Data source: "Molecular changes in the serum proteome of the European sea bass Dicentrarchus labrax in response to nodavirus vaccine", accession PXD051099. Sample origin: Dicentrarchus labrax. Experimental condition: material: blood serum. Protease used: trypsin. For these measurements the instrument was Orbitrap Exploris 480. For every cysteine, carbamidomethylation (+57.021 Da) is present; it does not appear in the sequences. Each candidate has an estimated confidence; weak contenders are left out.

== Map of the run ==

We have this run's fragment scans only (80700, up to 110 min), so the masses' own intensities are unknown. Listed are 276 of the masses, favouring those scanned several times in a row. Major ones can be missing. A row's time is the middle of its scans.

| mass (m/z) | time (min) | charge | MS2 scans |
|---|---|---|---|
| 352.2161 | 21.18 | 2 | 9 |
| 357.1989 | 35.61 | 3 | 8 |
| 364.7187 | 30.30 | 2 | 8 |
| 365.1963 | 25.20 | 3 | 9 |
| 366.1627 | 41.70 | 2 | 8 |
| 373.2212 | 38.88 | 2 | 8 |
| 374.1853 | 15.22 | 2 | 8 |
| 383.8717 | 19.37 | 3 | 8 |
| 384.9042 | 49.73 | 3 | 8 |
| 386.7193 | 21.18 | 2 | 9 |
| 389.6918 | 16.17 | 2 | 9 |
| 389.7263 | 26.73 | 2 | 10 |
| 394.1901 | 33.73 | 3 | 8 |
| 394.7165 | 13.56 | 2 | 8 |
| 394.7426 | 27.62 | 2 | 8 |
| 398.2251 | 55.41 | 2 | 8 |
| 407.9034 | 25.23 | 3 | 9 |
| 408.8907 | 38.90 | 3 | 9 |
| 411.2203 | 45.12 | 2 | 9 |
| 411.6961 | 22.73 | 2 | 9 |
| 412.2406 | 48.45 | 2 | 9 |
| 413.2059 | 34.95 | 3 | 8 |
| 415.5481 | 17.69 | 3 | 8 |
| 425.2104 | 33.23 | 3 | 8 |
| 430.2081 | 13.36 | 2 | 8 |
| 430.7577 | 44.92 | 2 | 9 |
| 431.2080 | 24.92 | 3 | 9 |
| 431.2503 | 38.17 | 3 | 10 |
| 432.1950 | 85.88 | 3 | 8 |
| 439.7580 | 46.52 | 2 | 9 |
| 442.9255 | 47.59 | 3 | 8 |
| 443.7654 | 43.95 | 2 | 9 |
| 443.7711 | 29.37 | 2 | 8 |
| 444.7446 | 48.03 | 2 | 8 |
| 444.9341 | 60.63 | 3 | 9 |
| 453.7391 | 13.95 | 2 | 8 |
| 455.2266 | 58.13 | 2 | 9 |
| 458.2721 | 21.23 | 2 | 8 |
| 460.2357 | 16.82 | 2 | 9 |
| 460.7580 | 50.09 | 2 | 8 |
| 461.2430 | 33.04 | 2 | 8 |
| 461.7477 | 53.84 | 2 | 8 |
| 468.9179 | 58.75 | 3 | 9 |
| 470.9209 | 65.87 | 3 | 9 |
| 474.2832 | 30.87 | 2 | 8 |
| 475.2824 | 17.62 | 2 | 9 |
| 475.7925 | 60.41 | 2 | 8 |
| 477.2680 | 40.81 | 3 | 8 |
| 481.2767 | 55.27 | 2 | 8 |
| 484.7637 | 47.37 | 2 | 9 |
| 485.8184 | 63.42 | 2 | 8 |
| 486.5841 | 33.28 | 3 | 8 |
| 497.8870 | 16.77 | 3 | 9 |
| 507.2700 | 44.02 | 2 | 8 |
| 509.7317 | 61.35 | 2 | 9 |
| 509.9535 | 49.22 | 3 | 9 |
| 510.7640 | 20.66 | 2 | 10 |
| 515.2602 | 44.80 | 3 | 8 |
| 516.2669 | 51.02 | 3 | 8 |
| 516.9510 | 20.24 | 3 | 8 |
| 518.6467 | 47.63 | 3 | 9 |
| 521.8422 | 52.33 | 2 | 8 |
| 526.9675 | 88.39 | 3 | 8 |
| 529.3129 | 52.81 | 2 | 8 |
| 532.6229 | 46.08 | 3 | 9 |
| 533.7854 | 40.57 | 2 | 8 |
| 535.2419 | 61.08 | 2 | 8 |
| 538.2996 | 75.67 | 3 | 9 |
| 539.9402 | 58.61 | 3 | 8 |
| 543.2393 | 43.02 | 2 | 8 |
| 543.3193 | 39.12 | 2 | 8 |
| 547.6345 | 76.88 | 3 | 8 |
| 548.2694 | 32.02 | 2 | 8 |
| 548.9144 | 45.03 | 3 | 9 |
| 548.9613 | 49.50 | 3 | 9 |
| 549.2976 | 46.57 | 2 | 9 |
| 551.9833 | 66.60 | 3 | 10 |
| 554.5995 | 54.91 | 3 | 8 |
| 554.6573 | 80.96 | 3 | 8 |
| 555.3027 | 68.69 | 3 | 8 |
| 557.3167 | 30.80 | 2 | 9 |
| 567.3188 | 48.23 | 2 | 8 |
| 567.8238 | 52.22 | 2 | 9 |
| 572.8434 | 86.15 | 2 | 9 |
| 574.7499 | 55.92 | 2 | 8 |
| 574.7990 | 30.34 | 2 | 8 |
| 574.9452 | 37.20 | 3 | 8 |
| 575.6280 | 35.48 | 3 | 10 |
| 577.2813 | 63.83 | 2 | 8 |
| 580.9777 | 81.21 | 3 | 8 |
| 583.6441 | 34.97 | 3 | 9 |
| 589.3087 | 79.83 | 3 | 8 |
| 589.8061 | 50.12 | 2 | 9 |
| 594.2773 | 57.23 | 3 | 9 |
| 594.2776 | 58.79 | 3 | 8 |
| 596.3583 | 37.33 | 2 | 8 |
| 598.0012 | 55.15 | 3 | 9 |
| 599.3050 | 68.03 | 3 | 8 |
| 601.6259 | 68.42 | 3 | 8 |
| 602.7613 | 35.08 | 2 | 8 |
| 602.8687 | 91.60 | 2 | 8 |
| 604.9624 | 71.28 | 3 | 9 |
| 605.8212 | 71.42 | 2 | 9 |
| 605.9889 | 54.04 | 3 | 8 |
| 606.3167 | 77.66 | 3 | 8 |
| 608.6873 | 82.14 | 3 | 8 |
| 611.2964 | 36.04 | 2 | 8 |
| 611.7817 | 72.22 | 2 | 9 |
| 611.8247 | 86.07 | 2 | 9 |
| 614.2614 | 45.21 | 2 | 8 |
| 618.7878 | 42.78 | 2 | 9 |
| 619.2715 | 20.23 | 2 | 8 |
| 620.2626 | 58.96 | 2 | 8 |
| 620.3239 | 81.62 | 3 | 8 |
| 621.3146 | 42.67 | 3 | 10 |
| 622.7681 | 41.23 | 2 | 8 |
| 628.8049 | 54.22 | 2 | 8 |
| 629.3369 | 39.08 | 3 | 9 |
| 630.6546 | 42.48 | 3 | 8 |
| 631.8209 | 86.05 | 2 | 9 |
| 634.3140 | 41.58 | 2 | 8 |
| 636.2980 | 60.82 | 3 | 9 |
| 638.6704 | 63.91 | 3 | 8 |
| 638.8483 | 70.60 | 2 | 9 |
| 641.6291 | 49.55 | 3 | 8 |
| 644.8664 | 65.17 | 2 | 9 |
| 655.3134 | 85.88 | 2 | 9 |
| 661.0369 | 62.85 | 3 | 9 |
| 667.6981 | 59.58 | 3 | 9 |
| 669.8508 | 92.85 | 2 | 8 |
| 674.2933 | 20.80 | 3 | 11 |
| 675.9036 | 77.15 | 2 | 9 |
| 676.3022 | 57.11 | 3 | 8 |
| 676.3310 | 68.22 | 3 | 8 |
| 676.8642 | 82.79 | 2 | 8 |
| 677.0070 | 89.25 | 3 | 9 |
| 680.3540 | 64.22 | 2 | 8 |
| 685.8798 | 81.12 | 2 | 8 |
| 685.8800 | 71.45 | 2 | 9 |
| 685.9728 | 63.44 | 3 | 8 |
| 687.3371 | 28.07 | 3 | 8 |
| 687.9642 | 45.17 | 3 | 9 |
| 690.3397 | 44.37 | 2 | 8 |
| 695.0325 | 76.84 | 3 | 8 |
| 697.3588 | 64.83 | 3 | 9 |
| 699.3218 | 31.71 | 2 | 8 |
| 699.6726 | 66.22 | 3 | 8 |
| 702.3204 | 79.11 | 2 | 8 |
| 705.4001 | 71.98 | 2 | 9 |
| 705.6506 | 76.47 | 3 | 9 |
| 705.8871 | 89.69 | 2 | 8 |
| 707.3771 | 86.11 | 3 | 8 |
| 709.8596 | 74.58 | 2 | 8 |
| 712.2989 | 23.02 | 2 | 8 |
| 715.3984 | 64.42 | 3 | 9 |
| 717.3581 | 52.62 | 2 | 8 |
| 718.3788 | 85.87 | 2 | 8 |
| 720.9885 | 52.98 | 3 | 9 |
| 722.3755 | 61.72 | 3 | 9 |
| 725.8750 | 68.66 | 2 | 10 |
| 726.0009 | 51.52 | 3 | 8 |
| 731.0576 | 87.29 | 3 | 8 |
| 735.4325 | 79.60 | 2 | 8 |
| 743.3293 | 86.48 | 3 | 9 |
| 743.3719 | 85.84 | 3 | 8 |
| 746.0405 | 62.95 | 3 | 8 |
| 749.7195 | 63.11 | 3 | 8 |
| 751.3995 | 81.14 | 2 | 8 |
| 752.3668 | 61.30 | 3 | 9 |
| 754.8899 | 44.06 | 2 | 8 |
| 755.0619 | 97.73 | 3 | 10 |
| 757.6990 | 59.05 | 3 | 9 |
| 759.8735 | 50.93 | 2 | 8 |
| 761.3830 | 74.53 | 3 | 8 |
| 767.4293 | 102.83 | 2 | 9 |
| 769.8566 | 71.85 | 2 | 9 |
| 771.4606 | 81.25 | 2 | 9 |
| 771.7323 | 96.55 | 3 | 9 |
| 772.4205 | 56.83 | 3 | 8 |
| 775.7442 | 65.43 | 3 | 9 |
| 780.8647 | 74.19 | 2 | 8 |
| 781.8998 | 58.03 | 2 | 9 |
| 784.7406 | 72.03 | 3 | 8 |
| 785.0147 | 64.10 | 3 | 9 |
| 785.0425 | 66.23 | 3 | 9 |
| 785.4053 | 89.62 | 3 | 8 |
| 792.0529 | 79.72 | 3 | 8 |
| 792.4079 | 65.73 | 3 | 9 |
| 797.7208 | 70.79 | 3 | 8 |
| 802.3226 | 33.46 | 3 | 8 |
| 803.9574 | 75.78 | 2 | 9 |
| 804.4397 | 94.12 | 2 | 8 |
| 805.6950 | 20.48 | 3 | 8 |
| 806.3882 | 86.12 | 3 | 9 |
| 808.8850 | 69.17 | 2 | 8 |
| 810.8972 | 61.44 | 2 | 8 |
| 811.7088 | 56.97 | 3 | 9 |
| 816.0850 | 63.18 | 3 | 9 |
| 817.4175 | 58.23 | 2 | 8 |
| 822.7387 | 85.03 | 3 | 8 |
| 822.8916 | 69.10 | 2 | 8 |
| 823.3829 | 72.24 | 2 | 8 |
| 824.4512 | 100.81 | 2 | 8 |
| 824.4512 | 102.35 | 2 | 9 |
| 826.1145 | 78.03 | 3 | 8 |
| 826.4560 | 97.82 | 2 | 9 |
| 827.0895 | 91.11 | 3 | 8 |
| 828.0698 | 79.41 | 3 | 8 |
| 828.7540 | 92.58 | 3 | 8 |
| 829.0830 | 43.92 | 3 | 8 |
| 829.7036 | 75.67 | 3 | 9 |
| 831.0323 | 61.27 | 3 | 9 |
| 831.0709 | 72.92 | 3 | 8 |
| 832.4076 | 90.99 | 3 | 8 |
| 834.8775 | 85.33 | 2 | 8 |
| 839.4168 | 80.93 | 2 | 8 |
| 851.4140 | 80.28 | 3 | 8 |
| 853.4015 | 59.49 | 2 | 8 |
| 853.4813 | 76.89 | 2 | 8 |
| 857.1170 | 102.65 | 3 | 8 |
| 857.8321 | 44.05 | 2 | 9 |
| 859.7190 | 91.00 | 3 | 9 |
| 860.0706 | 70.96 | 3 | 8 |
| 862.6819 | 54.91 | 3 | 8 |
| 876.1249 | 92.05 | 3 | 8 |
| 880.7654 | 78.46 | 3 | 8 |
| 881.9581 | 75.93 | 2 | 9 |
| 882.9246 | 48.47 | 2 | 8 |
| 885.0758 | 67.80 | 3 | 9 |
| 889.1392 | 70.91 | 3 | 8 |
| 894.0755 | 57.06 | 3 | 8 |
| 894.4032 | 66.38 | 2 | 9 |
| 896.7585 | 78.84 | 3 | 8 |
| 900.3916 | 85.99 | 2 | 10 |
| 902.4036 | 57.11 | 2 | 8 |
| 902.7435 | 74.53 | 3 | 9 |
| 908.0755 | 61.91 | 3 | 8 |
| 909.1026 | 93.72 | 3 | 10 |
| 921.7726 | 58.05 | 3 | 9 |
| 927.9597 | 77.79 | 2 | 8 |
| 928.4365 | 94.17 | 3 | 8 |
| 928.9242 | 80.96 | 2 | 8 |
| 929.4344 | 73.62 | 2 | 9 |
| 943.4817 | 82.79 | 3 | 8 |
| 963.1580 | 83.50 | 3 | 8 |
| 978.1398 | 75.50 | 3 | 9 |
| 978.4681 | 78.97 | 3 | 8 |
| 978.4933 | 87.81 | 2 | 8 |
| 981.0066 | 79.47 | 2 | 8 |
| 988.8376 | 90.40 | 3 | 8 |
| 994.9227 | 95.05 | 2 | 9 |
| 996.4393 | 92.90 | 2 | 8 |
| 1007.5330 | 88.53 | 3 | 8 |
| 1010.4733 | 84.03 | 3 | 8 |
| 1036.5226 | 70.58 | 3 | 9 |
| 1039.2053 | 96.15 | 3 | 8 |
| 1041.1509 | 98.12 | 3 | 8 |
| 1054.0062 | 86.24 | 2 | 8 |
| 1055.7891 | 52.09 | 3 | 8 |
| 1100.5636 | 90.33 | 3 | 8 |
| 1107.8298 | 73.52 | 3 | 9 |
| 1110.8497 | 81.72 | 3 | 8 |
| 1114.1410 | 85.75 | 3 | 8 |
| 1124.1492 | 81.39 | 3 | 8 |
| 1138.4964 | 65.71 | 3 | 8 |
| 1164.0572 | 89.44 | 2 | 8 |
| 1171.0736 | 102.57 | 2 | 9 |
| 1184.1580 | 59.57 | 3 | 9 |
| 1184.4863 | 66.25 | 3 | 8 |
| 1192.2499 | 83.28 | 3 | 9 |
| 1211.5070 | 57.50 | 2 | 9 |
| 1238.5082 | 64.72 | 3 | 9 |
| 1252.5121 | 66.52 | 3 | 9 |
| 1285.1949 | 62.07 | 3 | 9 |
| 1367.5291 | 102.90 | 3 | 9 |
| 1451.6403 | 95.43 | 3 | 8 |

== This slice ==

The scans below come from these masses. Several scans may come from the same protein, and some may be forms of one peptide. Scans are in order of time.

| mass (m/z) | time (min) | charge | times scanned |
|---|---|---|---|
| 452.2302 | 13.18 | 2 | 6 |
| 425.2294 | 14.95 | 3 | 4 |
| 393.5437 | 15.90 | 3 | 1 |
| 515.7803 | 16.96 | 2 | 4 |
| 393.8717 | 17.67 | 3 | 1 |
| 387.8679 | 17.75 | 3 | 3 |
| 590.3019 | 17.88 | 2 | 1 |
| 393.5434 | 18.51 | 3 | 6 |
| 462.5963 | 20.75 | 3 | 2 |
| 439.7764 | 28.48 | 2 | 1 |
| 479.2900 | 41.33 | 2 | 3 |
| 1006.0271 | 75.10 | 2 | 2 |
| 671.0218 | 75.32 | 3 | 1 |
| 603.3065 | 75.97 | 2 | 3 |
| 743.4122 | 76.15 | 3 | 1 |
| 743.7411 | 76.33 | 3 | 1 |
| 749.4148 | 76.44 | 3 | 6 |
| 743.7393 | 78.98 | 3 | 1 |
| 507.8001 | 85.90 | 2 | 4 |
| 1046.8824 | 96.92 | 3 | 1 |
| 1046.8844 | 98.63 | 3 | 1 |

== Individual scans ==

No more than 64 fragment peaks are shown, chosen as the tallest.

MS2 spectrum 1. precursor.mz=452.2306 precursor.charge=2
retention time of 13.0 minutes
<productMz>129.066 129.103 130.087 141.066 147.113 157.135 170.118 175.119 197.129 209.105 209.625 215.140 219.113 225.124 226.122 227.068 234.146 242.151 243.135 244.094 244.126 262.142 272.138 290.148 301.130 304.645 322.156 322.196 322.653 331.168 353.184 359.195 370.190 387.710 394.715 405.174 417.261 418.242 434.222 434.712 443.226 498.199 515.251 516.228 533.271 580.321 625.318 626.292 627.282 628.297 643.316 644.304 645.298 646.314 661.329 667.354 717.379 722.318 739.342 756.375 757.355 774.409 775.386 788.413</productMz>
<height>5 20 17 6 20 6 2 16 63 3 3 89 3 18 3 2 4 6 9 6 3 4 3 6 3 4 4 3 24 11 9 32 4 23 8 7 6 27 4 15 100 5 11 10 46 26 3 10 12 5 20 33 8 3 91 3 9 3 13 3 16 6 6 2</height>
Identified fragments: y1 +K 147.113; y2 +D 262.142; y3 +R 418.242; y4 +D 533.271; y5 +Q 661.329; y5++ 331.168; y6 +L 774.409; y6++ 387.710; b2 +EL 243.135; b6 757.355; y1-H2O 129.103; y1-NH3 130.087; y2-H2O 244.126; y5-H2O 643.316; y5-NH3 644.304; y5-NH3++ 322.653; b2-H2O 225.124; b3-H2O 353.184; b6-H2O 739.342; a2 215.140; p-H2O++ 443.226; internal LQ 242.151; internal QD 244.094; internal DR 272.138
Shortlist:
1. ELQDRDK 99%

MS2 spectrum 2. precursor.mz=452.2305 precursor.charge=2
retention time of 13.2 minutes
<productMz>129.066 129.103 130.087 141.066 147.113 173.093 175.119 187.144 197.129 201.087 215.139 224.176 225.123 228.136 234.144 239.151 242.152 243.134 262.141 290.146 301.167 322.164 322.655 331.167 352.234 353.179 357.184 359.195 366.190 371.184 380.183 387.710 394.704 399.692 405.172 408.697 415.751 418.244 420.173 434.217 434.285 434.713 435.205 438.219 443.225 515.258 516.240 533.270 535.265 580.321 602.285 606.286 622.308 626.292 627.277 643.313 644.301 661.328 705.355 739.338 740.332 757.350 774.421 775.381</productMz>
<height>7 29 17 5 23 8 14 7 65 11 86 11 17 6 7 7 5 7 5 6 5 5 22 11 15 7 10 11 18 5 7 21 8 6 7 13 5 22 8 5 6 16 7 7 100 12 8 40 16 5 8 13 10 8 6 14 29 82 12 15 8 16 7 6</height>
Same precursor as scan 1 and at about the same time. Shared peaks include that scan's b6, y1, y2, y3, y4, y5, y5++ and y6++.
Identified fragments: y1 +K 147.113; y2 +D 262.141; y3 +R 418.244; y4 +D 533.270; y5 +Q 661.328; y5++ 331.167; y6++ +L 387.710; b2 +EL 243.134; b6 757.350; y1-H2O 129.103; y1-NH3 130.087; y4-H2O 515.258; y4-NH3 516.240; y5-H2O 643.313; y5-NH3 644.301; y5-H2O++ 322.164; y5-NH3++ 322.655; b2-H2O 225.123; b3-H2O 353.179; b6-H2O 739.338; a2 215.139; p-H2O++ 443.225; internal LQ 242.152
Shortlist:
1. ELQDRDK 99%

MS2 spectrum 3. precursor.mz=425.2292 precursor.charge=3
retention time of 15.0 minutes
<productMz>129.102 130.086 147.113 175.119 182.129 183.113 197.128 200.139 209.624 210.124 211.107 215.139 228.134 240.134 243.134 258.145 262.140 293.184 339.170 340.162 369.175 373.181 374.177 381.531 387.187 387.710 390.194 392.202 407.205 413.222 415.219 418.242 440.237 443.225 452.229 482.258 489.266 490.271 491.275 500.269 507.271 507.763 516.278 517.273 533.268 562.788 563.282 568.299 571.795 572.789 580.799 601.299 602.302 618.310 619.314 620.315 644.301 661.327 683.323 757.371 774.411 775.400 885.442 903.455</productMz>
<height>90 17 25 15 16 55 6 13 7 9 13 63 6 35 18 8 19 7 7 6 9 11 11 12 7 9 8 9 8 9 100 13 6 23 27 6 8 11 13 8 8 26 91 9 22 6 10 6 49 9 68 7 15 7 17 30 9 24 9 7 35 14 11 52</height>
Against scan 1, the neutral mass is about 370.22 Da heavier. The peaks in common include scan 1's y1, y2, y3, y4, y5, y6 and y6++. Shifted by that mass, divided by the ion's charge: that scan's y5++ to 516.278 (y8++ here).
Identified fragments: y1 +K 147.113; y2 +D 262.140; y3 +R 418.242; y3++ 209.624; y4 +D 533.268; y5 +Q 661.327; y6 +L 774.411; y6++ 387.710; y7 +E 903.455; y7++ 452.229; y8++ +K 516.278; y9++ +E 580.799; b2 +LE 243.134; b4 +KE 500.269; y1-H2O 129.102; y1-NH3 130.086; y5-NH3 644.301; y7-H2O 885.442; y7-H2O++ 443.225; y8-H2O++ 507.271; y8-NH3++ 507.763; y9-H2O++ 571.795; b4-H2O 482.258; a2 215.139; internal EK-H2O 240.134; internal EK 258.145; internal EKE-H2O 369.175; internal EKE 387.187
Shortlist:
1. LEKELQDRDK 99%

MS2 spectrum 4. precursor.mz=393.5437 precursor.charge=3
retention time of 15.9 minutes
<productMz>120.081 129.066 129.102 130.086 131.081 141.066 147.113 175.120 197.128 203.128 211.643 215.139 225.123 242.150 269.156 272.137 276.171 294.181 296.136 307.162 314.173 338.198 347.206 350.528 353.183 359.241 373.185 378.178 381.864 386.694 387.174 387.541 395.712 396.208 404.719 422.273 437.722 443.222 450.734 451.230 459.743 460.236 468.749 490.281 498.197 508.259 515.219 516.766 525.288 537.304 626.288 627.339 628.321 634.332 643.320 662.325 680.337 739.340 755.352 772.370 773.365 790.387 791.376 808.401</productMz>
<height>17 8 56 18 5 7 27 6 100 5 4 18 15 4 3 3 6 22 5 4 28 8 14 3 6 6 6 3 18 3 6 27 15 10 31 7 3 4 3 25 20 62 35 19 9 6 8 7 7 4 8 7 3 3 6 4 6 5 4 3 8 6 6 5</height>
Compared with scan 1, the neutral mass is about 275.16 Da heavier. The peaks in common include scan 1's y1. Shifted by that mass, divided by the ion's charge: scan 1's y2 to 537.304 (y4 here), y5++ to 468.749 (y7++ here), y6++ to 525.288 (y8++ here).
Identified fragments: y1 +K 147.113; y2 +F 294.181; y3 +K 422.273; y3++ 211.643; y4 +D 537.304; y4++ 269.156; y5++ +R 347.206; y6++ +D 404.719; y7++ +Q 468.749; y8++ +L 525.288; y8+++ 350.528; b7++ 443.222; b8++ +F 516.766; y1-H2O 129.102; y1-NH3 130.086; y2-H2O 276.171; y3-NH3++ 203.128; y5-H2O++ 338.198; y6-H2O++ 395.712; y6-NH3++ 396.208; y7-H2O++ 459.743; y7-NH3++ 460.236; b2-H2O 225.123; b3-H2O 353.183; b6-H2O 739.340; a2 215.139; p-H2O+++ 387.541; internal LQ 242.150; internal DR 272.137; internal QDRD 515.219; Imm-F 120.081
Shortlist:
1. ELQDRDKFK 99%

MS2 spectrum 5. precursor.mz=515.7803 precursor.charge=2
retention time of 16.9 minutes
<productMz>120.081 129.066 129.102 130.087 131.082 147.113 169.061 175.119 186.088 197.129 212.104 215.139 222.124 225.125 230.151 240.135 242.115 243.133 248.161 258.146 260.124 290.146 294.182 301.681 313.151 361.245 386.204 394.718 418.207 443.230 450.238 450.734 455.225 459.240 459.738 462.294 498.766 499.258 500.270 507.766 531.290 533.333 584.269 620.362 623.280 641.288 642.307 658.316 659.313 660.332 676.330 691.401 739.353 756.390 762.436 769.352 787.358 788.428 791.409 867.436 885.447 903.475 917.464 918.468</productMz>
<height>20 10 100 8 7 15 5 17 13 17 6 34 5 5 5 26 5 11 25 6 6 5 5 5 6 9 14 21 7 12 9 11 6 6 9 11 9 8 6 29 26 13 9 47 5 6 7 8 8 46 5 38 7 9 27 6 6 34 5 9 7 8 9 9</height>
Against scan 3, this peptide measures about 243.12 Da lighter. Recurring here: that scan's b2 and b4. Shifted by that mass: scan 3's y3 to 175.119 (y1 here), y4 to 290.146 (y2 here), y5 to 418.207 (y3 here), y6 to 531.290 (y4 here), y7 to 660.332 (y5 here).
Identified fragments: y1 +R 175.119; y2 +D 290.146; y3 +Q 418.207; y4 +L 531.290; y5 +E 660.332; y6 +K 788.428; y6++ 394.718; y7 +E 917.464; y7++ 459.240; b2 +LE 243.133; b4 +KE 500.270; y6-NH3++ 386.204; y7-H2O++ 450.238; b2-H2O 225.125; a2 215.139; y7 13C 918.468
Shortlist:
1. LEKELQDR 99%

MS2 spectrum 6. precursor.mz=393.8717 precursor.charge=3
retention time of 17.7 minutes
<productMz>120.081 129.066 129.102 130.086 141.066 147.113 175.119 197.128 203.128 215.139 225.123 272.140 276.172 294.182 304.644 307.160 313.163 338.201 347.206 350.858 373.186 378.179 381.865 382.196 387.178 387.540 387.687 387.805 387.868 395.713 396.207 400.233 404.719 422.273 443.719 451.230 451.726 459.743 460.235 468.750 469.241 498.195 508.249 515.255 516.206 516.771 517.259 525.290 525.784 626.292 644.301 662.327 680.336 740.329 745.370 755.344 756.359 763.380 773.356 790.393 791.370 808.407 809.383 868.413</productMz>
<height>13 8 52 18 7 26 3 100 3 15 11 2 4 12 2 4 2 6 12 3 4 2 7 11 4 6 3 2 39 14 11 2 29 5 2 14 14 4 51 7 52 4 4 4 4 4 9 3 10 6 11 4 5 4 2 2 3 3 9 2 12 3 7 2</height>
Compared with scan 4, this peptide measures about 0.98 Da heavier. The peaks in common include that scan's y1, y2, y3, y5++ and y6++. Moved by the same mass, divided by the ion's charge: scan 4's b7++ to 443.719, b8++ to 517.259, y7++ to 469.241, y8++ to 525.784, y8+++ to 350.858.
Identified fragments: y1 +K 147.113; y2 +F 294.182; y3 +K 422.273; y5++ +RD 347.206; y6++ +D 404.719; y7++ +Q(deam) 469.241; y7+++ 313.163; y8++ +L 525.784; y8+++ 350.858; b7++ 443.719; b8++ +F 517.259; y1-H2O 129.102; y1-NH3 130.086; y2-H2O 276.172; y3-NH3++ 203.128; y5-H2O++ 338.201; y6-H2O++ 395.713; y6-NH3++ 396.207; y7-H2O++ 460.235; b2-H2O 225.123; b6-H2O 740.329; b7-H2O 868.413; b8-H2O++ 508.249; a2 215.139; p-H2O+++ 387.868; internal RDK 400.233; internal DRDK 515.255; internal Q(deam)DRD 516.206; Imm-F 120.081
Shortlist:
1. ELQ(deam)DRDKFK 99%

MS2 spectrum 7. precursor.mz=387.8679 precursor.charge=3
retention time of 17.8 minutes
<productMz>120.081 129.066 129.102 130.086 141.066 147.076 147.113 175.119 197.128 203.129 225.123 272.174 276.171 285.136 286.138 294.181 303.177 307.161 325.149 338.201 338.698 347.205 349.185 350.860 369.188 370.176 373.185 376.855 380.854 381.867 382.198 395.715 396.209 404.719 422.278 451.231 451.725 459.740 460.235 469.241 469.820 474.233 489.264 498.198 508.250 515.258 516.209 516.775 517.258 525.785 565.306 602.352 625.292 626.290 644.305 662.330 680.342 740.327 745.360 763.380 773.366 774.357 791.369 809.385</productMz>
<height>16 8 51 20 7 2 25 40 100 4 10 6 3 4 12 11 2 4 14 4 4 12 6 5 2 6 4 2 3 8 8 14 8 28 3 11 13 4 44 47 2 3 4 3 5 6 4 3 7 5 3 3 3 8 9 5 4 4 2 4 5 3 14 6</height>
Relative to scan 4, this peptide measures about 17.03 Da lighter. The peaks in common include that scan's y1, y2, y3, y5++ and y6++. Moved by the same mass, divided by the ion's charge: that scan's b8++ to 508.250, y7++ to 460.235, y8++ to 516.775.
Identified fragments: y1 +K 147.113; y2 +F 294.181; y3 +K 422.278; y5++ +RD 347.205; y6++ +D 404.719; y7++ +Q(-nh3) 460.235; y7+++ 307.161; y8++ +L 516.775; b5 625.292; b6 +D 740.327; b8++ +KF 508.250; y1-H2O 129.102; y1-NH3 130.086; y2-H2O 276.171; y3-NH3++ 203.129; y5-H2O++ 338.201; y5-NH3++ 338.698; y6-H2O++ 395.715; y6-NH3++ 396.209; y7-H2O++ 451.231; y7-NH3++ 451.725; b2-H2O 225.123; p-H2O+++ 381.867; p-NH3+++ 382.198; internal DRDK 515.258; Imm-F 120.081
Shortlist:
1. ELQ(-nh3)DRDKFK 75%

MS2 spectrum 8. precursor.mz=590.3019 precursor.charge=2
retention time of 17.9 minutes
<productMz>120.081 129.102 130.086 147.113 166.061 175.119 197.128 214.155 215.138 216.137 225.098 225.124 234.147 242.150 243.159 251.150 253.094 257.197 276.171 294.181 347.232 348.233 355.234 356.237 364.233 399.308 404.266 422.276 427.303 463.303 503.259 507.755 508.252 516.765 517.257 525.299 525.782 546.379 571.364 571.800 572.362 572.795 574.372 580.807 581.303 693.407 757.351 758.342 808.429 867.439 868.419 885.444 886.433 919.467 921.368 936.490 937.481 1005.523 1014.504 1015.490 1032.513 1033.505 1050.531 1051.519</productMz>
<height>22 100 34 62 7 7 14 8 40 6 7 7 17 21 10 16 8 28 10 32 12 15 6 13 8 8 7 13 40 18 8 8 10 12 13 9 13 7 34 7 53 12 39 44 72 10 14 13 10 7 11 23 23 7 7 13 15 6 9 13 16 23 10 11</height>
Same neutral mass as scan 6, at another charge and at about the same time. Recurring here: that scan's b8++, y1, y2, y3 and y8++.
Identified fragments: y1 +K 147.113; y2 +F 294.181; y3 +K 422.276; y5 +RD 693.407; y6 +D 808.429; y7 +Q(deam) 937.481; y8++ +L 525.782; b6 758.342; b7 +K 886.433; b8 +F 1033.505; b8++ 517.257; y1-H2O 129.102; y1-NH3 130.086; y2-H2O 276.171; y3-H2O 404.266; y7-H2O 919.467; b2-H2O 225.124; b7-H2O 868.419; b8-H2O 1015.490; b8-H2O++ 508.252; a2 215.138; p-H2O++ 581.303; Imm-F 120.081
Shortlist:
1. ELQ(deam)DRDKFK 80%
2. ELQDRDKFK via the M+1 peak 20%

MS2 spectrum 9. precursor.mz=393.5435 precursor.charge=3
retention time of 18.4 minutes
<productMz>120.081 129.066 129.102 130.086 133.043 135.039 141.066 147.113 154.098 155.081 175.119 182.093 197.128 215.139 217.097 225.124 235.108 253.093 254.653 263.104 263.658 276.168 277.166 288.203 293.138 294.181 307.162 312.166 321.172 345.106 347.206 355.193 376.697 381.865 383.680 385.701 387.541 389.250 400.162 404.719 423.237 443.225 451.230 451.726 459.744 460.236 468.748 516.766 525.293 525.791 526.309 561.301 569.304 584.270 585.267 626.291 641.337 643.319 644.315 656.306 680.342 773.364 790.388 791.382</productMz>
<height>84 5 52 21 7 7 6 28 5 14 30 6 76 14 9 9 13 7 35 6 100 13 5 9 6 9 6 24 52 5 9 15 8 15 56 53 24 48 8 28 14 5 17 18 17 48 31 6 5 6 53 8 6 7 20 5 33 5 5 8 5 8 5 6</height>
The same precursor as scan 4, but 3 min later. Recurring here: that scan's b7++, y1, y2, y5++, y6++, y7++ and y8++.
Identified fragments: y1 +K 147.113; y2 +F 294.181; y5++ +RDK 347.206; y6++ +D 404.719; y7++ +Q 468.748; y8++ +L 525.293; b7++ 443.225; y1-H2O 129.102; y1-NH3 130.086; y7-H2O++ 459.744; y7-NH3++ 460.236; b2-H2O 225.124; a2 215.139; p-H2O+++ 387.541; Imm-F 120.081; y8++ 13C 525.791
Shortlist:
1. ELQDRDKFK 99%

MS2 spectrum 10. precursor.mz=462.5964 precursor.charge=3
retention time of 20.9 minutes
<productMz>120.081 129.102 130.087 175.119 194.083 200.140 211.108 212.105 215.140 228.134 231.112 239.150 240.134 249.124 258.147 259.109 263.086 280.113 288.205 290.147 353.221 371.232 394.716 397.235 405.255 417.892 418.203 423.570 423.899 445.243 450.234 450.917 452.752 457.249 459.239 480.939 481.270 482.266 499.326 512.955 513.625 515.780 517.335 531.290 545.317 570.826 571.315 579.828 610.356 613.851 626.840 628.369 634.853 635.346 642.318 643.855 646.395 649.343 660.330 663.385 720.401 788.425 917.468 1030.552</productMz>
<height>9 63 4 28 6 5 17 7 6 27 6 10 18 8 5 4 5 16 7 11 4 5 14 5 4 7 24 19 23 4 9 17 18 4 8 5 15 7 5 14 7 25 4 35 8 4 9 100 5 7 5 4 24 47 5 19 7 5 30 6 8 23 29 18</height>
Against scan 5, the neutral mass is about 355.22 Da heavier. Shared peaks include that scan's y2, y3, y4, y5, y6, y6++, y7 and y7++.
Identified fragments: y1 +R 175.119; y2 +D 290.147; y3 +Q 418.203; y4 +L 531.290; y5 +E 660.330; y6 +K 788.425; y6++ 394.716; y7 +E 917.468; y7++ 459.239; y8 +L 1030.552; y8++ 515.780; y9++ +K 579.828; y10++ +Q 643.855; b2 +VQ 228.134; y5-H2O 642.318; y7-H2O++ 450.234; y9-H2O++ 570.826; y9-NH3++ 571.315; y10-H2O++ 634.853; y10-NH3++ 635.346; b2-NH3 211.108; a2 200.140; internal EK-H2O 240.134; internal EK 258.147; internal KLE 371.232; internal KLEK 499.326
Shortlist:
1. VQKLEKELQDR 99%

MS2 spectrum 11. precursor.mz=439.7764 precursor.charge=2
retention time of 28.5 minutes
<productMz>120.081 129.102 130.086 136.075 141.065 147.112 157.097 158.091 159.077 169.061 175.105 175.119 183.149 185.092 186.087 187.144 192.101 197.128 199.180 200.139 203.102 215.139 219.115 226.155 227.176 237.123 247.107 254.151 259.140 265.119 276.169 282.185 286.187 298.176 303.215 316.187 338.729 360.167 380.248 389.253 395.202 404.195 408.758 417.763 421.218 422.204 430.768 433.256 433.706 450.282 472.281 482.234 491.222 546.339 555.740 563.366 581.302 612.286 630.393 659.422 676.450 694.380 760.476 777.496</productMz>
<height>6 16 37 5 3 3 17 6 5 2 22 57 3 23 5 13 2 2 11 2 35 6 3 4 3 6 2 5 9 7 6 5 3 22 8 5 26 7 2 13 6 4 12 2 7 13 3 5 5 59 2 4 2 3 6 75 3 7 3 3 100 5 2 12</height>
Identified fragments: y1 +R 175.119; y2 +K 303.215; y3 +F 450.282; y4 +I 563.366; y4++ 282.185; y5 +L 676.450; y5++ 338.729; y6 +T 777.496; y6++ 389.253; b2 +TT 203.102; b3 +L 316.187; y1-NH3 158.091; y2-NH3 286.187; y3-NH3 433.256; y4-NH3 546.339; y5-NH3 659.422; y6-NH3 760.476; y6-H2O++ 380.248; b2-H2O 185.092; b3-H2O 298.176; a2 175.105; p-H2O++ 430.768; internal TL-CO 187.144; internal TL-H2O 197.128; internal LI-CO 199.180; internal TL 215.139; internal LI 227.176; internal FK 276.169; Imm-F 120.081
Shortlist:
1. TTLIFKR 99%

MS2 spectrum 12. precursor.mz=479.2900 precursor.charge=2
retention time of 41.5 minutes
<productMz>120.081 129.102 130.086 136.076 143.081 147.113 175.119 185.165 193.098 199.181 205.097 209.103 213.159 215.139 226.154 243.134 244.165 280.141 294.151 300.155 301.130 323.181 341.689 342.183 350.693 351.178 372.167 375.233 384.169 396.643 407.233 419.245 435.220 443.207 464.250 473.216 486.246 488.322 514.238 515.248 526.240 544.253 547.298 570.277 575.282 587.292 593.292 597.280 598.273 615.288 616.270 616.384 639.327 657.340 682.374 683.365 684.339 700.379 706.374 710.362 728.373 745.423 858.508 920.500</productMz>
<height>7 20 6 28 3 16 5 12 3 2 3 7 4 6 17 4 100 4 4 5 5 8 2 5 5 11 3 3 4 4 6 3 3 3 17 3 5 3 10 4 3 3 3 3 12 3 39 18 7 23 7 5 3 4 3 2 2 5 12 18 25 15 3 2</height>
Identified fragments: y1 +R 175.119; y3 +TV 375.233; y4 +L 488.322; y5 +Q 616.384; y6 +E 745.423; y7 +L 858.508; b2 +VL 213.159; a2 185.165
Shortlist:
1. VLEQLTVR 85%

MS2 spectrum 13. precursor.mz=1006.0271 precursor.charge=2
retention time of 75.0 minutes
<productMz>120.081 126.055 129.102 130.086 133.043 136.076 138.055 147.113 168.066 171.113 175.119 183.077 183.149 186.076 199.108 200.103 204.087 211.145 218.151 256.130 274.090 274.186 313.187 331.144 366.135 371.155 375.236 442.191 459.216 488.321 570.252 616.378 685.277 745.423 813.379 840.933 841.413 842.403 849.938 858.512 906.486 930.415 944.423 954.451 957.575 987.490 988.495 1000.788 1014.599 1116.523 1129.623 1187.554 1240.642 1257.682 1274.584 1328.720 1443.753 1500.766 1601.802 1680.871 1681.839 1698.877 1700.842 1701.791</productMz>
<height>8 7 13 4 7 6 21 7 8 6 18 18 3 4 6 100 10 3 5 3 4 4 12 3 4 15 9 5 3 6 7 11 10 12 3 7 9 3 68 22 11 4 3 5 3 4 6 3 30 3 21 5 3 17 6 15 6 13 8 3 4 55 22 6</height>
Compared with scan 12, the neutral mass is about 1053.47 Da heavier. Shared peaks include that scan's y1, y3, y4, y5, y6 and y7.
Identified fragments: y1 +R 175.119; y2 +V 274.186; y3 +T 375.236; y4 +L 488.321; y5 +Q 616.378; y6 +E 745.423; y7 +L 858.512; y8 +V 957.575; y9 +G 1014.599; y10 +D 1129.623; y11 +Q 1257.682; y12 +A 1328.720; y13 +D 1443.753; y14 +G 1500.766; y15 +T 1601.802; y16 +P 1698.877; y16++ 849.938; y17++ +I 906.486; b2 +AQ 200.103; b3 +I 313.187; y16-H2O 1680.871; y16-NH3 1681.839; y16-H2O++ 840.933; b2-NH3 183.077; internal PT-CO 171.113; internal IP-CO 183.149; internal PT 199.108; internal IP 211.145; internal PTG 256.130; internal PTGD 371.155; internal PTGDA 442.191; internal PTGDAQ 570.252
Shortlist:
1. AQIPTGDAQDGVLEQLTVR 99%

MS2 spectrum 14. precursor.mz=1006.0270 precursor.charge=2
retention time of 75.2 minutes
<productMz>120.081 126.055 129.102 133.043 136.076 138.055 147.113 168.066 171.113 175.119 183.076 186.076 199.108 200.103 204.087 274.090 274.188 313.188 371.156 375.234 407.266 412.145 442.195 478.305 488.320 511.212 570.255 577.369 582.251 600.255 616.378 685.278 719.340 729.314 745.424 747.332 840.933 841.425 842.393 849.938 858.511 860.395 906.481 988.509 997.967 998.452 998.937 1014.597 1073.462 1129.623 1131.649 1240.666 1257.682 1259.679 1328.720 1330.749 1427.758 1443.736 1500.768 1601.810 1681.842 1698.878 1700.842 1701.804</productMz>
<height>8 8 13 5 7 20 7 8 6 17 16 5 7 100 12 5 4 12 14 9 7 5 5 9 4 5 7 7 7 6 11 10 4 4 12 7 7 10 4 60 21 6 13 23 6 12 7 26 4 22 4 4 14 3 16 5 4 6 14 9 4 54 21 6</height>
Same precursor as scan 13 and at about the same time. Recurring here: scan 13's y11, y12, y13, y14, y15, y16, y16++ and y17++.
Identified fragments: y1 +R 175.119; y2 +V 274.188; y3 +T 375.234; y4 +L 488.320; y5 +Q 616.378; y6 +E 745.424; y7 +L 858.511; y9 +GV 1014.597; y10 +D 1129.623; y11 +Q 1257.682; y12 +A 1328.720; y13 +D 1443.736; y14 +G 1500.768; y15 +T 1601.810; y16 +P 1698.878; y16++ 849.938; y17++ +I 906.481; b2 +AQ 200.103; b3 +I 313.188; y11-NH3 1240.666; y16-NH3 1681.842; y16-H2O++ 840.933; y16-NH3++ 841.425; b2-NH3 183.076; internal PT-CO 171.113; internal PT 199.108; internal PTGD 371.156; internal PTGDA 442.195; internal PTGDAQ 570.255
Shortlist:
1. AQIPTGDAQDGVLEQLTVR 99%

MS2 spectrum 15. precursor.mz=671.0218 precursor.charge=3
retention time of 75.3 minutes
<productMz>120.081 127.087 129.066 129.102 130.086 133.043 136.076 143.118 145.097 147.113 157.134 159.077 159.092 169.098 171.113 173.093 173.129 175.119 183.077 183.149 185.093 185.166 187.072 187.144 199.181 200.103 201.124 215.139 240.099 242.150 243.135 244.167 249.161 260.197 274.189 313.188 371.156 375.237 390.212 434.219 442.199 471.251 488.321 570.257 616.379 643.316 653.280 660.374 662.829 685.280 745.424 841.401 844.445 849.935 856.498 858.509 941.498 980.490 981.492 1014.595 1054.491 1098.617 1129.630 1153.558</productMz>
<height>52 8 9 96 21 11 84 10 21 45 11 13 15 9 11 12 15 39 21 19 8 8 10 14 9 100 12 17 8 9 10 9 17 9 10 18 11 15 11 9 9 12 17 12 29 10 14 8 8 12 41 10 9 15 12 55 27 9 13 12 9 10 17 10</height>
Same neutral mass as scan 13, in a different charge state and at about the same time. Recurring here: scan 13's y3, y4, y5, y6, y7, y9, y10 and y16++.
Identified fragments: y1 +R 175.119; y2 +V 274.189; y3 +T 375.237; y4 +L 488.321; y5 +Q 616.379; y6 +E 745.424; y7 +L 858.509; y9 +GV 1014.595; y10 +D 1129.630; y16++ 849.935; b2 +AQ 200.103; b3 +I 313.188; b11 1054.491; b12 +V 1153.558; b2-NH3 183.077; internal PTGD 371.156; internal PTGDA 442.199; internal PTGDAQ 570.257
Shortlist:
1. AQIPTGDAQDGVLEQLTVR 99%

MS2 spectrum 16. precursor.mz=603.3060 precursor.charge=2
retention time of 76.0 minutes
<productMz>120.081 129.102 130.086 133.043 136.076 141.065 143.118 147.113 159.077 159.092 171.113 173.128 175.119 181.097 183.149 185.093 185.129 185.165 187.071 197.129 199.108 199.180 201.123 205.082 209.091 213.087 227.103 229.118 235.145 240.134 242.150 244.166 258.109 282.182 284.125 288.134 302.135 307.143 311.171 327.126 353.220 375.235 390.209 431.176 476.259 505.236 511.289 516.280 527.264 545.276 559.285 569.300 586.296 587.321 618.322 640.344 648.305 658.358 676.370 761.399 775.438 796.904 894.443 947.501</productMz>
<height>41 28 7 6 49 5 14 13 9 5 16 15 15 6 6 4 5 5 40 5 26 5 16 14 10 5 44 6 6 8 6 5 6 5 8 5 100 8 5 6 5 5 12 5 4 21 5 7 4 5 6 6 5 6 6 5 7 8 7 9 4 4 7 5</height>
Identified fragments: y2 +EG 205.082; y3 +P 302.135; y4 +E 431.176; b2 +VA 171.113; b5 +FSA 476.259; b7 +SL 676.370; b8 +V 775.438; y2-H2O 187.071; y3-H2O 284.125; b6-H2O 545.276; b7-H2O 658.358; a2 143.118; Imm-F 120.081
Shortlist:
1. VAFSASLVEPEG 99%

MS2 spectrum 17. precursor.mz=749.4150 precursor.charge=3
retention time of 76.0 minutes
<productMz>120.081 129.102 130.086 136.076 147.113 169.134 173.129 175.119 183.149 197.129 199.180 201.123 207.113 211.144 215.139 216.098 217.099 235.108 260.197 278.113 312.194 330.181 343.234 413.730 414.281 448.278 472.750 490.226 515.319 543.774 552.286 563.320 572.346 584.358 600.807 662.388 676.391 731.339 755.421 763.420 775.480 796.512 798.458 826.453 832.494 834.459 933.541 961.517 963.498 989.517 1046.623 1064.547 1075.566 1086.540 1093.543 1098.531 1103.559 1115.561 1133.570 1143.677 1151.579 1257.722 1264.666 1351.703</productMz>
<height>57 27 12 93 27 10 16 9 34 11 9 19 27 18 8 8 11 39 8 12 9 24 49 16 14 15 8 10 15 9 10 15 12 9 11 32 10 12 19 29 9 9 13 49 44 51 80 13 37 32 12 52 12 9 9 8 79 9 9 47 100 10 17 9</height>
Identified fragments: y1 +K 147.113; y3 +PV 343.234; y5 +TA 515.319; y6 +F 662.388; y8 +GI 832.494; y9 +T 933.541; y10 +L 1046.623; y11 +P 1143.677; y11++ 572.346; y12 +N 1257.722; b5 584.358; b7 +GN 755.421; b8 +A 826.453; b8++ 413.730; b9 +Y 989.517; b10 +N 1103.559; b10++ 552.286; b11++ +P 600.807; y1-H2O 129.102; y1-NH3 130.086; b2-NH3++ 120.081; b10-NH3 1086.540; b10-NH3++ 543.774; a8 798.458; a9 961.517; a10 1075.566; internal PV-CO 169.134; internal PL-CO 183.149; internal PV 197.129; internal PL 211.144; internal LT 215.139; internal TN 216.098; internal YN 278.113; internal PLT 312.194; Imm-Y 136.076
Shortlist:
1. VRTNIGNAYNPLTGIFTAPVK 99%
Probable co-eluting peptide: FSISTEASLDSTLK/2 at m/z 749.88, with b2 235.108; y2 260.197; y4 448.278; y6 676.391; y7 763.420; y8 834.459; y9 963.498; y10 1064.547; y11 1151.579; y12 1264.666; y13 1351.703

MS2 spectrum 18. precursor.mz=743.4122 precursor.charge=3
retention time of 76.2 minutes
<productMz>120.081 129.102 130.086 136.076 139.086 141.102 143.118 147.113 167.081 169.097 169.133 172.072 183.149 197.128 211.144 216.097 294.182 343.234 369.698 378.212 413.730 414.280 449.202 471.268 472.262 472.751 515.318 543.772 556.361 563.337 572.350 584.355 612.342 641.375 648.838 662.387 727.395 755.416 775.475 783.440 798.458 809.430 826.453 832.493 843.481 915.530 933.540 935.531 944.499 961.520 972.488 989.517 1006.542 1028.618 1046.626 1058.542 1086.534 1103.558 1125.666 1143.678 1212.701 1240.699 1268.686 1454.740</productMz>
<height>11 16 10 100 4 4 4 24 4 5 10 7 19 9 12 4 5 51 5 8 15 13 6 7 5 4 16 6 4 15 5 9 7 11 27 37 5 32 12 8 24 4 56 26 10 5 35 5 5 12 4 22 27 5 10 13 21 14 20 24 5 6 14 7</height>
Identified fragments: none made
Shortlist: unknown

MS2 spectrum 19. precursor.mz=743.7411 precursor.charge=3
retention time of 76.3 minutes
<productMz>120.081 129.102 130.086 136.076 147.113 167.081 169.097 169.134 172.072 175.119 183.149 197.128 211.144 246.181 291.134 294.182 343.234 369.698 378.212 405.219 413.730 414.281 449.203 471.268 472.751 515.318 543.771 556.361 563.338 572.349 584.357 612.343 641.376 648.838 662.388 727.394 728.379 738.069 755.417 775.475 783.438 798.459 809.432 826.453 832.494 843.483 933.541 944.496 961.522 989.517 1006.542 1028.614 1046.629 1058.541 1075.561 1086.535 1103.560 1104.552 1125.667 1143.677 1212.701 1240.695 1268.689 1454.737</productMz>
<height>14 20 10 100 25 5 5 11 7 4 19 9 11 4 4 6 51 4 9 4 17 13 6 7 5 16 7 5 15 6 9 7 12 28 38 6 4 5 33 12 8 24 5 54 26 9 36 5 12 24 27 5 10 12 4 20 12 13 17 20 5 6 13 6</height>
Against scan 17, this peptide measures about 17.02 Da lighter. The peaks in common include scan 17's y1, y3, y5, y6, y8, y9, y10 and y11. Shifted by that mass, divided by the ion's charge: scan 17's b10 to 1086.535, b10++ to 543.771, y12 to 1240.695.
Identified fragments: y1 +K 147.113; y2 +V 246.181; y3 +P 343.234; y5 +TA 515.318; y6 +F 662.388; y7 +I 775.475; y8 +G 832.494; y9 +T 933.541; y10 +L 1046.629; y11 +P 1143.677; y12 +N(-nh3) 1240.695; b4 471.268; b5 +I 584.357; b6 +G 641.376; b7 +N 755.417; b7++ 378.212; b8 +A 826.453; b8++ 413.730; b9 +Y 989.517; b10 +N(-nh3) 1086.535; b10++ 543.771; b12++ +PL 648.838; b14 +TG 1454.737; y1-H2O 129.102; y1-NH3 130.086; y10-H2O 1028.614; y11-H2O 1125.667; y11-H2O++ 563.338; y12-NH3++ 612.343; b2-NH3++ 120.081; b7-NH3++ 369.698; b8-NH3 809.432; b8-NH3++ 405.219; a5 556.361; a8 798.459; a9 961.522; a10 1058.541; p-NH3+++ 738.069; internal AP 169.097; internal PV-CO 169.134; internal GN 172.072; internal PL-CO 183.149; internal PV 197.128; internal PL 211.144; Imm-Y 136.076
Shortlist:
1. VRTNIGNAYN(-nh3)PLTGIFTAPVK 75%

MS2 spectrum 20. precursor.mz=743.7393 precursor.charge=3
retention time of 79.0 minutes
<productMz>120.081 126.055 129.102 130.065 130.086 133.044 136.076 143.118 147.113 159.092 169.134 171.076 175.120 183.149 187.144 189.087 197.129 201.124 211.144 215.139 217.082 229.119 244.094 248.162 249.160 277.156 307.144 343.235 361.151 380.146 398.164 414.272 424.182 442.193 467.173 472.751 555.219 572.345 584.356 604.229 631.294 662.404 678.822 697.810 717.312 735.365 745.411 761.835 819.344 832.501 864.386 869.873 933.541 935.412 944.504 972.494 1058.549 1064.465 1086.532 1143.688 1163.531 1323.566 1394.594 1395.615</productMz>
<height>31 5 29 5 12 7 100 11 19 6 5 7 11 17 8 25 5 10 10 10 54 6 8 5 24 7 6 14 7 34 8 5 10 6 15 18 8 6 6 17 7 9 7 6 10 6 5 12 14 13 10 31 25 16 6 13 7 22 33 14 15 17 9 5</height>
Identified fragments: y1 +K 147.113; y3 +PV 343.235; y4 +A 414.272; y8 832.501; y9 +T 933.541; y11 +PL 1143.688; y11++ 572.345; b5 584.356; b9 972.494; b10 +N 1086.532; y1-H2O 129.102; y1-NH3 130.086; y5-H2O++ 249.160; b2-NH3++ 120.081; a9 944.504; Imm-Y 136.076
Shortlist:
1. VRTNIGN(-nh3)AYNPLTGIFTAPVK 35%

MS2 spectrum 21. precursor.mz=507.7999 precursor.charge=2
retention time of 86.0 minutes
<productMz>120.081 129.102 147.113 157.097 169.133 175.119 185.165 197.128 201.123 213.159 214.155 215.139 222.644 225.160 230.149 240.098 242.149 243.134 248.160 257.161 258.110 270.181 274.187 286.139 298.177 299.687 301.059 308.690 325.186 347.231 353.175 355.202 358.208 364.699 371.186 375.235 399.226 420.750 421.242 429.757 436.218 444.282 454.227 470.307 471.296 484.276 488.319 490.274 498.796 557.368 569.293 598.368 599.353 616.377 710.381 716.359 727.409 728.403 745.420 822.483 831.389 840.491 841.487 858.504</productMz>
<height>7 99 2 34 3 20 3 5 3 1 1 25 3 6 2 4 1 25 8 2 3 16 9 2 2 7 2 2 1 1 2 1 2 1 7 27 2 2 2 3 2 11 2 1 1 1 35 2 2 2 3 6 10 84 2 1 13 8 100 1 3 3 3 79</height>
Compared with scan 12, this peptide measures about 57.02 Da heavier. Shared peaks include that scan's y1, y3, y4, y5, y6 and y7. Shifted by that mass: that scan's b2 to 270.181 (b3 here).
Identified fragments: y1 +R 175.119; y2 +V 274.187; y3 +T 375.235; y4 +L 488.319; y5 +Q 616.377; y5++ 308.690; y6 +E 745.420; y7 +L 858.504; y7++ 429.757; b2 +GV 157.097; b3 +L 270.181; b4 +E 399.226; y2-NH3 257.161; y3-NH3 358.208; y4-H2O 470.307; y4-NH3 471.296; y5-H2O 598.368; y5-NH3 599.353; y5-H2O++ 299.687; y6-H2O 727.409; y6-NH3++ 364.699; y7-H2O++ 420.750; y7-NH3++ 421.242; a2 129.102; p-H2O++ 498.796; internal VL-CO 185.165; internal LT-H2O 197.128; internal TV 201.123; internal VL 213.159; internal QL-CO 214.155; internal LT 215.139; internal EQ-H2O 240.098; internal QL 242.149; internal LE 243.134; internal EQ 258.110; internal LEQL 484.276
Shortlist:
1. GVLEQLTVR 99%

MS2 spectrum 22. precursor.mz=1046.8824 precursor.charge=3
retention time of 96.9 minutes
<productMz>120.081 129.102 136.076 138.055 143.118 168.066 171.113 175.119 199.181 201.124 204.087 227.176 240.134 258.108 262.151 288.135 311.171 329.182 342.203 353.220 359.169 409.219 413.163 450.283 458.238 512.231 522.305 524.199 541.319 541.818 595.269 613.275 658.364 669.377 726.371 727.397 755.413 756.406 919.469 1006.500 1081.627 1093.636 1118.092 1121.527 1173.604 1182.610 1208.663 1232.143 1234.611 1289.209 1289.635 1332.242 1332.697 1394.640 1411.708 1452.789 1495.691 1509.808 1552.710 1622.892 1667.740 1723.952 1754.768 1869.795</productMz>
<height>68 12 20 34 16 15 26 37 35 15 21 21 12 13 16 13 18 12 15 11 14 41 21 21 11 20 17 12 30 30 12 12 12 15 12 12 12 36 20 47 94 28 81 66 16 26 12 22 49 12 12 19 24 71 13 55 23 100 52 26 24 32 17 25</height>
Identified fragments: y1 +R 175.119; y3 +FK 450.283; y9 1093.636; y10 +D 1208.663; y12 +PF 1452.789; y13 +G 1509.808; y13++ 755.413; y14 +L 1622.892; y15 +T 1723.952; y20++ 1118.092; y21++ +E 1182.610; y22++ +V 1232.143; b2 +VA 171.113; y21-H2O++ 1173.604; b5-H2O 458.238; a2 143.118; internal LVE 342.203; Imm-F 120.081
Shortlist:
1. VAFSASLVEPEGEVTLGPFDTNTTLIFKR 90%

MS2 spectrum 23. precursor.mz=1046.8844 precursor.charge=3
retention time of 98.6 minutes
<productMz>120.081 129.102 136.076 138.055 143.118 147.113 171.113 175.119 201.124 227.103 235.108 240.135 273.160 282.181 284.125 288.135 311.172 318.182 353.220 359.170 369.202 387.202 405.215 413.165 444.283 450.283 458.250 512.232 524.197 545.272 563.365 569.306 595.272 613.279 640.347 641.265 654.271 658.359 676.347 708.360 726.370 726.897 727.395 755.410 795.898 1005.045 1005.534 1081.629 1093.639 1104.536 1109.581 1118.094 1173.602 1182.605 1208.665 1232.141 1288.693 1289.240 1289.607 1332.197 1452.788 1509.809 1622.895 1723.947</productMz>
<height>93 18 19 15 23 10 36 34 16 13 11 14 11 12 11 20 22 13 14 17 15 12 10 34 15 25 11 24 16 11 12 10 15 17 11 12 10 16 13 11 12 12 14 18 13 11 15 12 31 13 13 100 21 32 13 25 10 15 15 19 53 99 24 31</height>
Same precursor as scan 22, but 2 min later. Recurring here: that scan's y12, y13, y13++, y14, y15, y20++, y21++ and y22++.
Identified fragments: y1 +R 175.119; y3 +FK 450.283; y4 +I 563.365; y9 1093.639; y10 +D 1208.665; y12 +PF 1452.788; y12++ 726.897; y13 +G 1509.809; y13++ 755.410; y14 +L 1622.895; y15 +T 1723.947; y18++ +GEV 1005.045; y20++ +PE 1118.094; y21++ +E 1182.605; y22++ +V 1232.141; y23++ +L 1288.693; y24++ +S 1332.197; b2 +VA 171.113; b3 +F 318.182; b4 +S 405.215; y20-NH3++ 1109.581; y21-H2O++ 1173.602; b4-H2O 387.202; b6-H2O 545.272; b7-H2O 658.359; a2 143.118; internal SL 201.124; internal EP 227.103; internal FS 235.108; internal PEG 284.125; internal EPEG 413.165; internal PEGEVT 613.279; Imm-F 120.081; y12++ 13C 727.395
Shortlist:
1. VAFSASLVEPEGEVTLGPFDTNTTLIFKR 99%

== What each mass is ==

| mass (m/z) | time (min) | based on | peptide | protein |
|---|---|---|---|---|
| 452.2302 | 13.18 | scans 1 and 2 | ELQDRDK | C1q domain-containing protein (A0A8C4E9R9) |
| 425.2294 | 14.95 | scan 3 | LEKELQDRDK | C1q domain-containing protein (A0A8C4E9R9) |
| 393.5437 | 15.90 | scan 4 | ELQDRDKFK | C1q domain-containing protein (A0A8C4E9R9) |
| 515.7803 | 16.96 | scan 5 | LEKELQDR | C1q domain-containing protein (A0A8C4E9R9) |
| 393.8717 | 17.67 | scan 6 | ELQ(deam)DRDKFK | C1q domain-containing protein (A0A8C4E9R9) |
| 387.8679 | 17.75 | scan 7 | ELQ(-nh3)DRDKFK (uncertain) | C1q domain-containing protein (A0A8C4E9R9), if the peptide is right |
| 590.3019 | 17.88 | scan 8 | ELQ(deam)DRDKFK (uncertain) | C1q domain-containing protein (A0A8C4E9R9) |
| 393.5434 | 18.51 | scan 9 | ELQDRDKFK | C1q domain-containing protein (A0A8C4E9R9) |
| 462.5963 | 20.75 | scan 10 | VQKLEKELQDR | C1q domain-containing protein (A0A8C4E9R9) |
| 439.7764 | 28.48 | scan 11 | TTLIFKR | C1q domain-containing protein (A0A8C4E9R9) |
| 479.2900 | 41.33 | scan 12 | VLEQLTVR | C1q domain-containing protein (A0A8C4E9R9) |
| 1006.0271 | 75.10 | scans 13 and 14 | AQIPTGDAQDGVLEQLTVR | C1q domain-containing protein (A0A8C4E9R9) |
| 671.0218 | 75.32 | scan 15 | AQIPTGDAQDGVLEQLTVR | C1q domain-containing protein (A0A8C4E9R9) |
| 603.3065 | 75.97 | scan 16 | VAFSASLVEPEG | C1q domain-containing protein (A0A8C4E9R9) |
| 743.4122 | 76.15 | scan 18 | no label | - |
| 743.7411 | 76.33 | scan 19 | VRTNIGNAYN(-nh3)PLTGIFTAPVK (uncertain) | C1q domain-containing protein (A0A8C4E9R9), if the peptide is right |
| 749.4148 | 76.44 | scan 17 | VRTNIGNAYNPLTGIFTAPVK | C1q domain-containing protein (A0A8C4E9R9) |
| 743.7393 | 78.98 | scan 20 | VRTNIGN(-nh3)AYNPLTGIFTAPVK (only a guess) | C1q domain-containing protein (A0A8C4E9R9), if the peptide is right |
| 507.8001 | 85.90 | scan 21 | GVLEQLTVR | C1q domain-containing protein (A0A8C4E9R9) |
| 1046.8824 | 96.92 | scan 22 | VAFSASLVEPEGEVTLGPFDTNTTLIFKR | C1q domain-containing protein (A0A8C4E9R9) |
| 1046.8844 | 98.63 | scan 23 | VAFSASLVEPEGEVTLGPFDTNTTLIFKR | C1q domain-containing protein (A0A8C4E9R9) |

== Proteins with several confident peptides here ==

- Scans 1, 2, 3, 4, 5, 6, 8, 9, 10, 11, 12, 13, 14, 15, 16, 17, 21, 22 and 23: 12 peptides of C1q domain-containing protein (LOC127368403, A0A8C4E9R9). These scans cover residues 18-101 of its 182 residues. Scans 7, 19 and 20 may belong here too.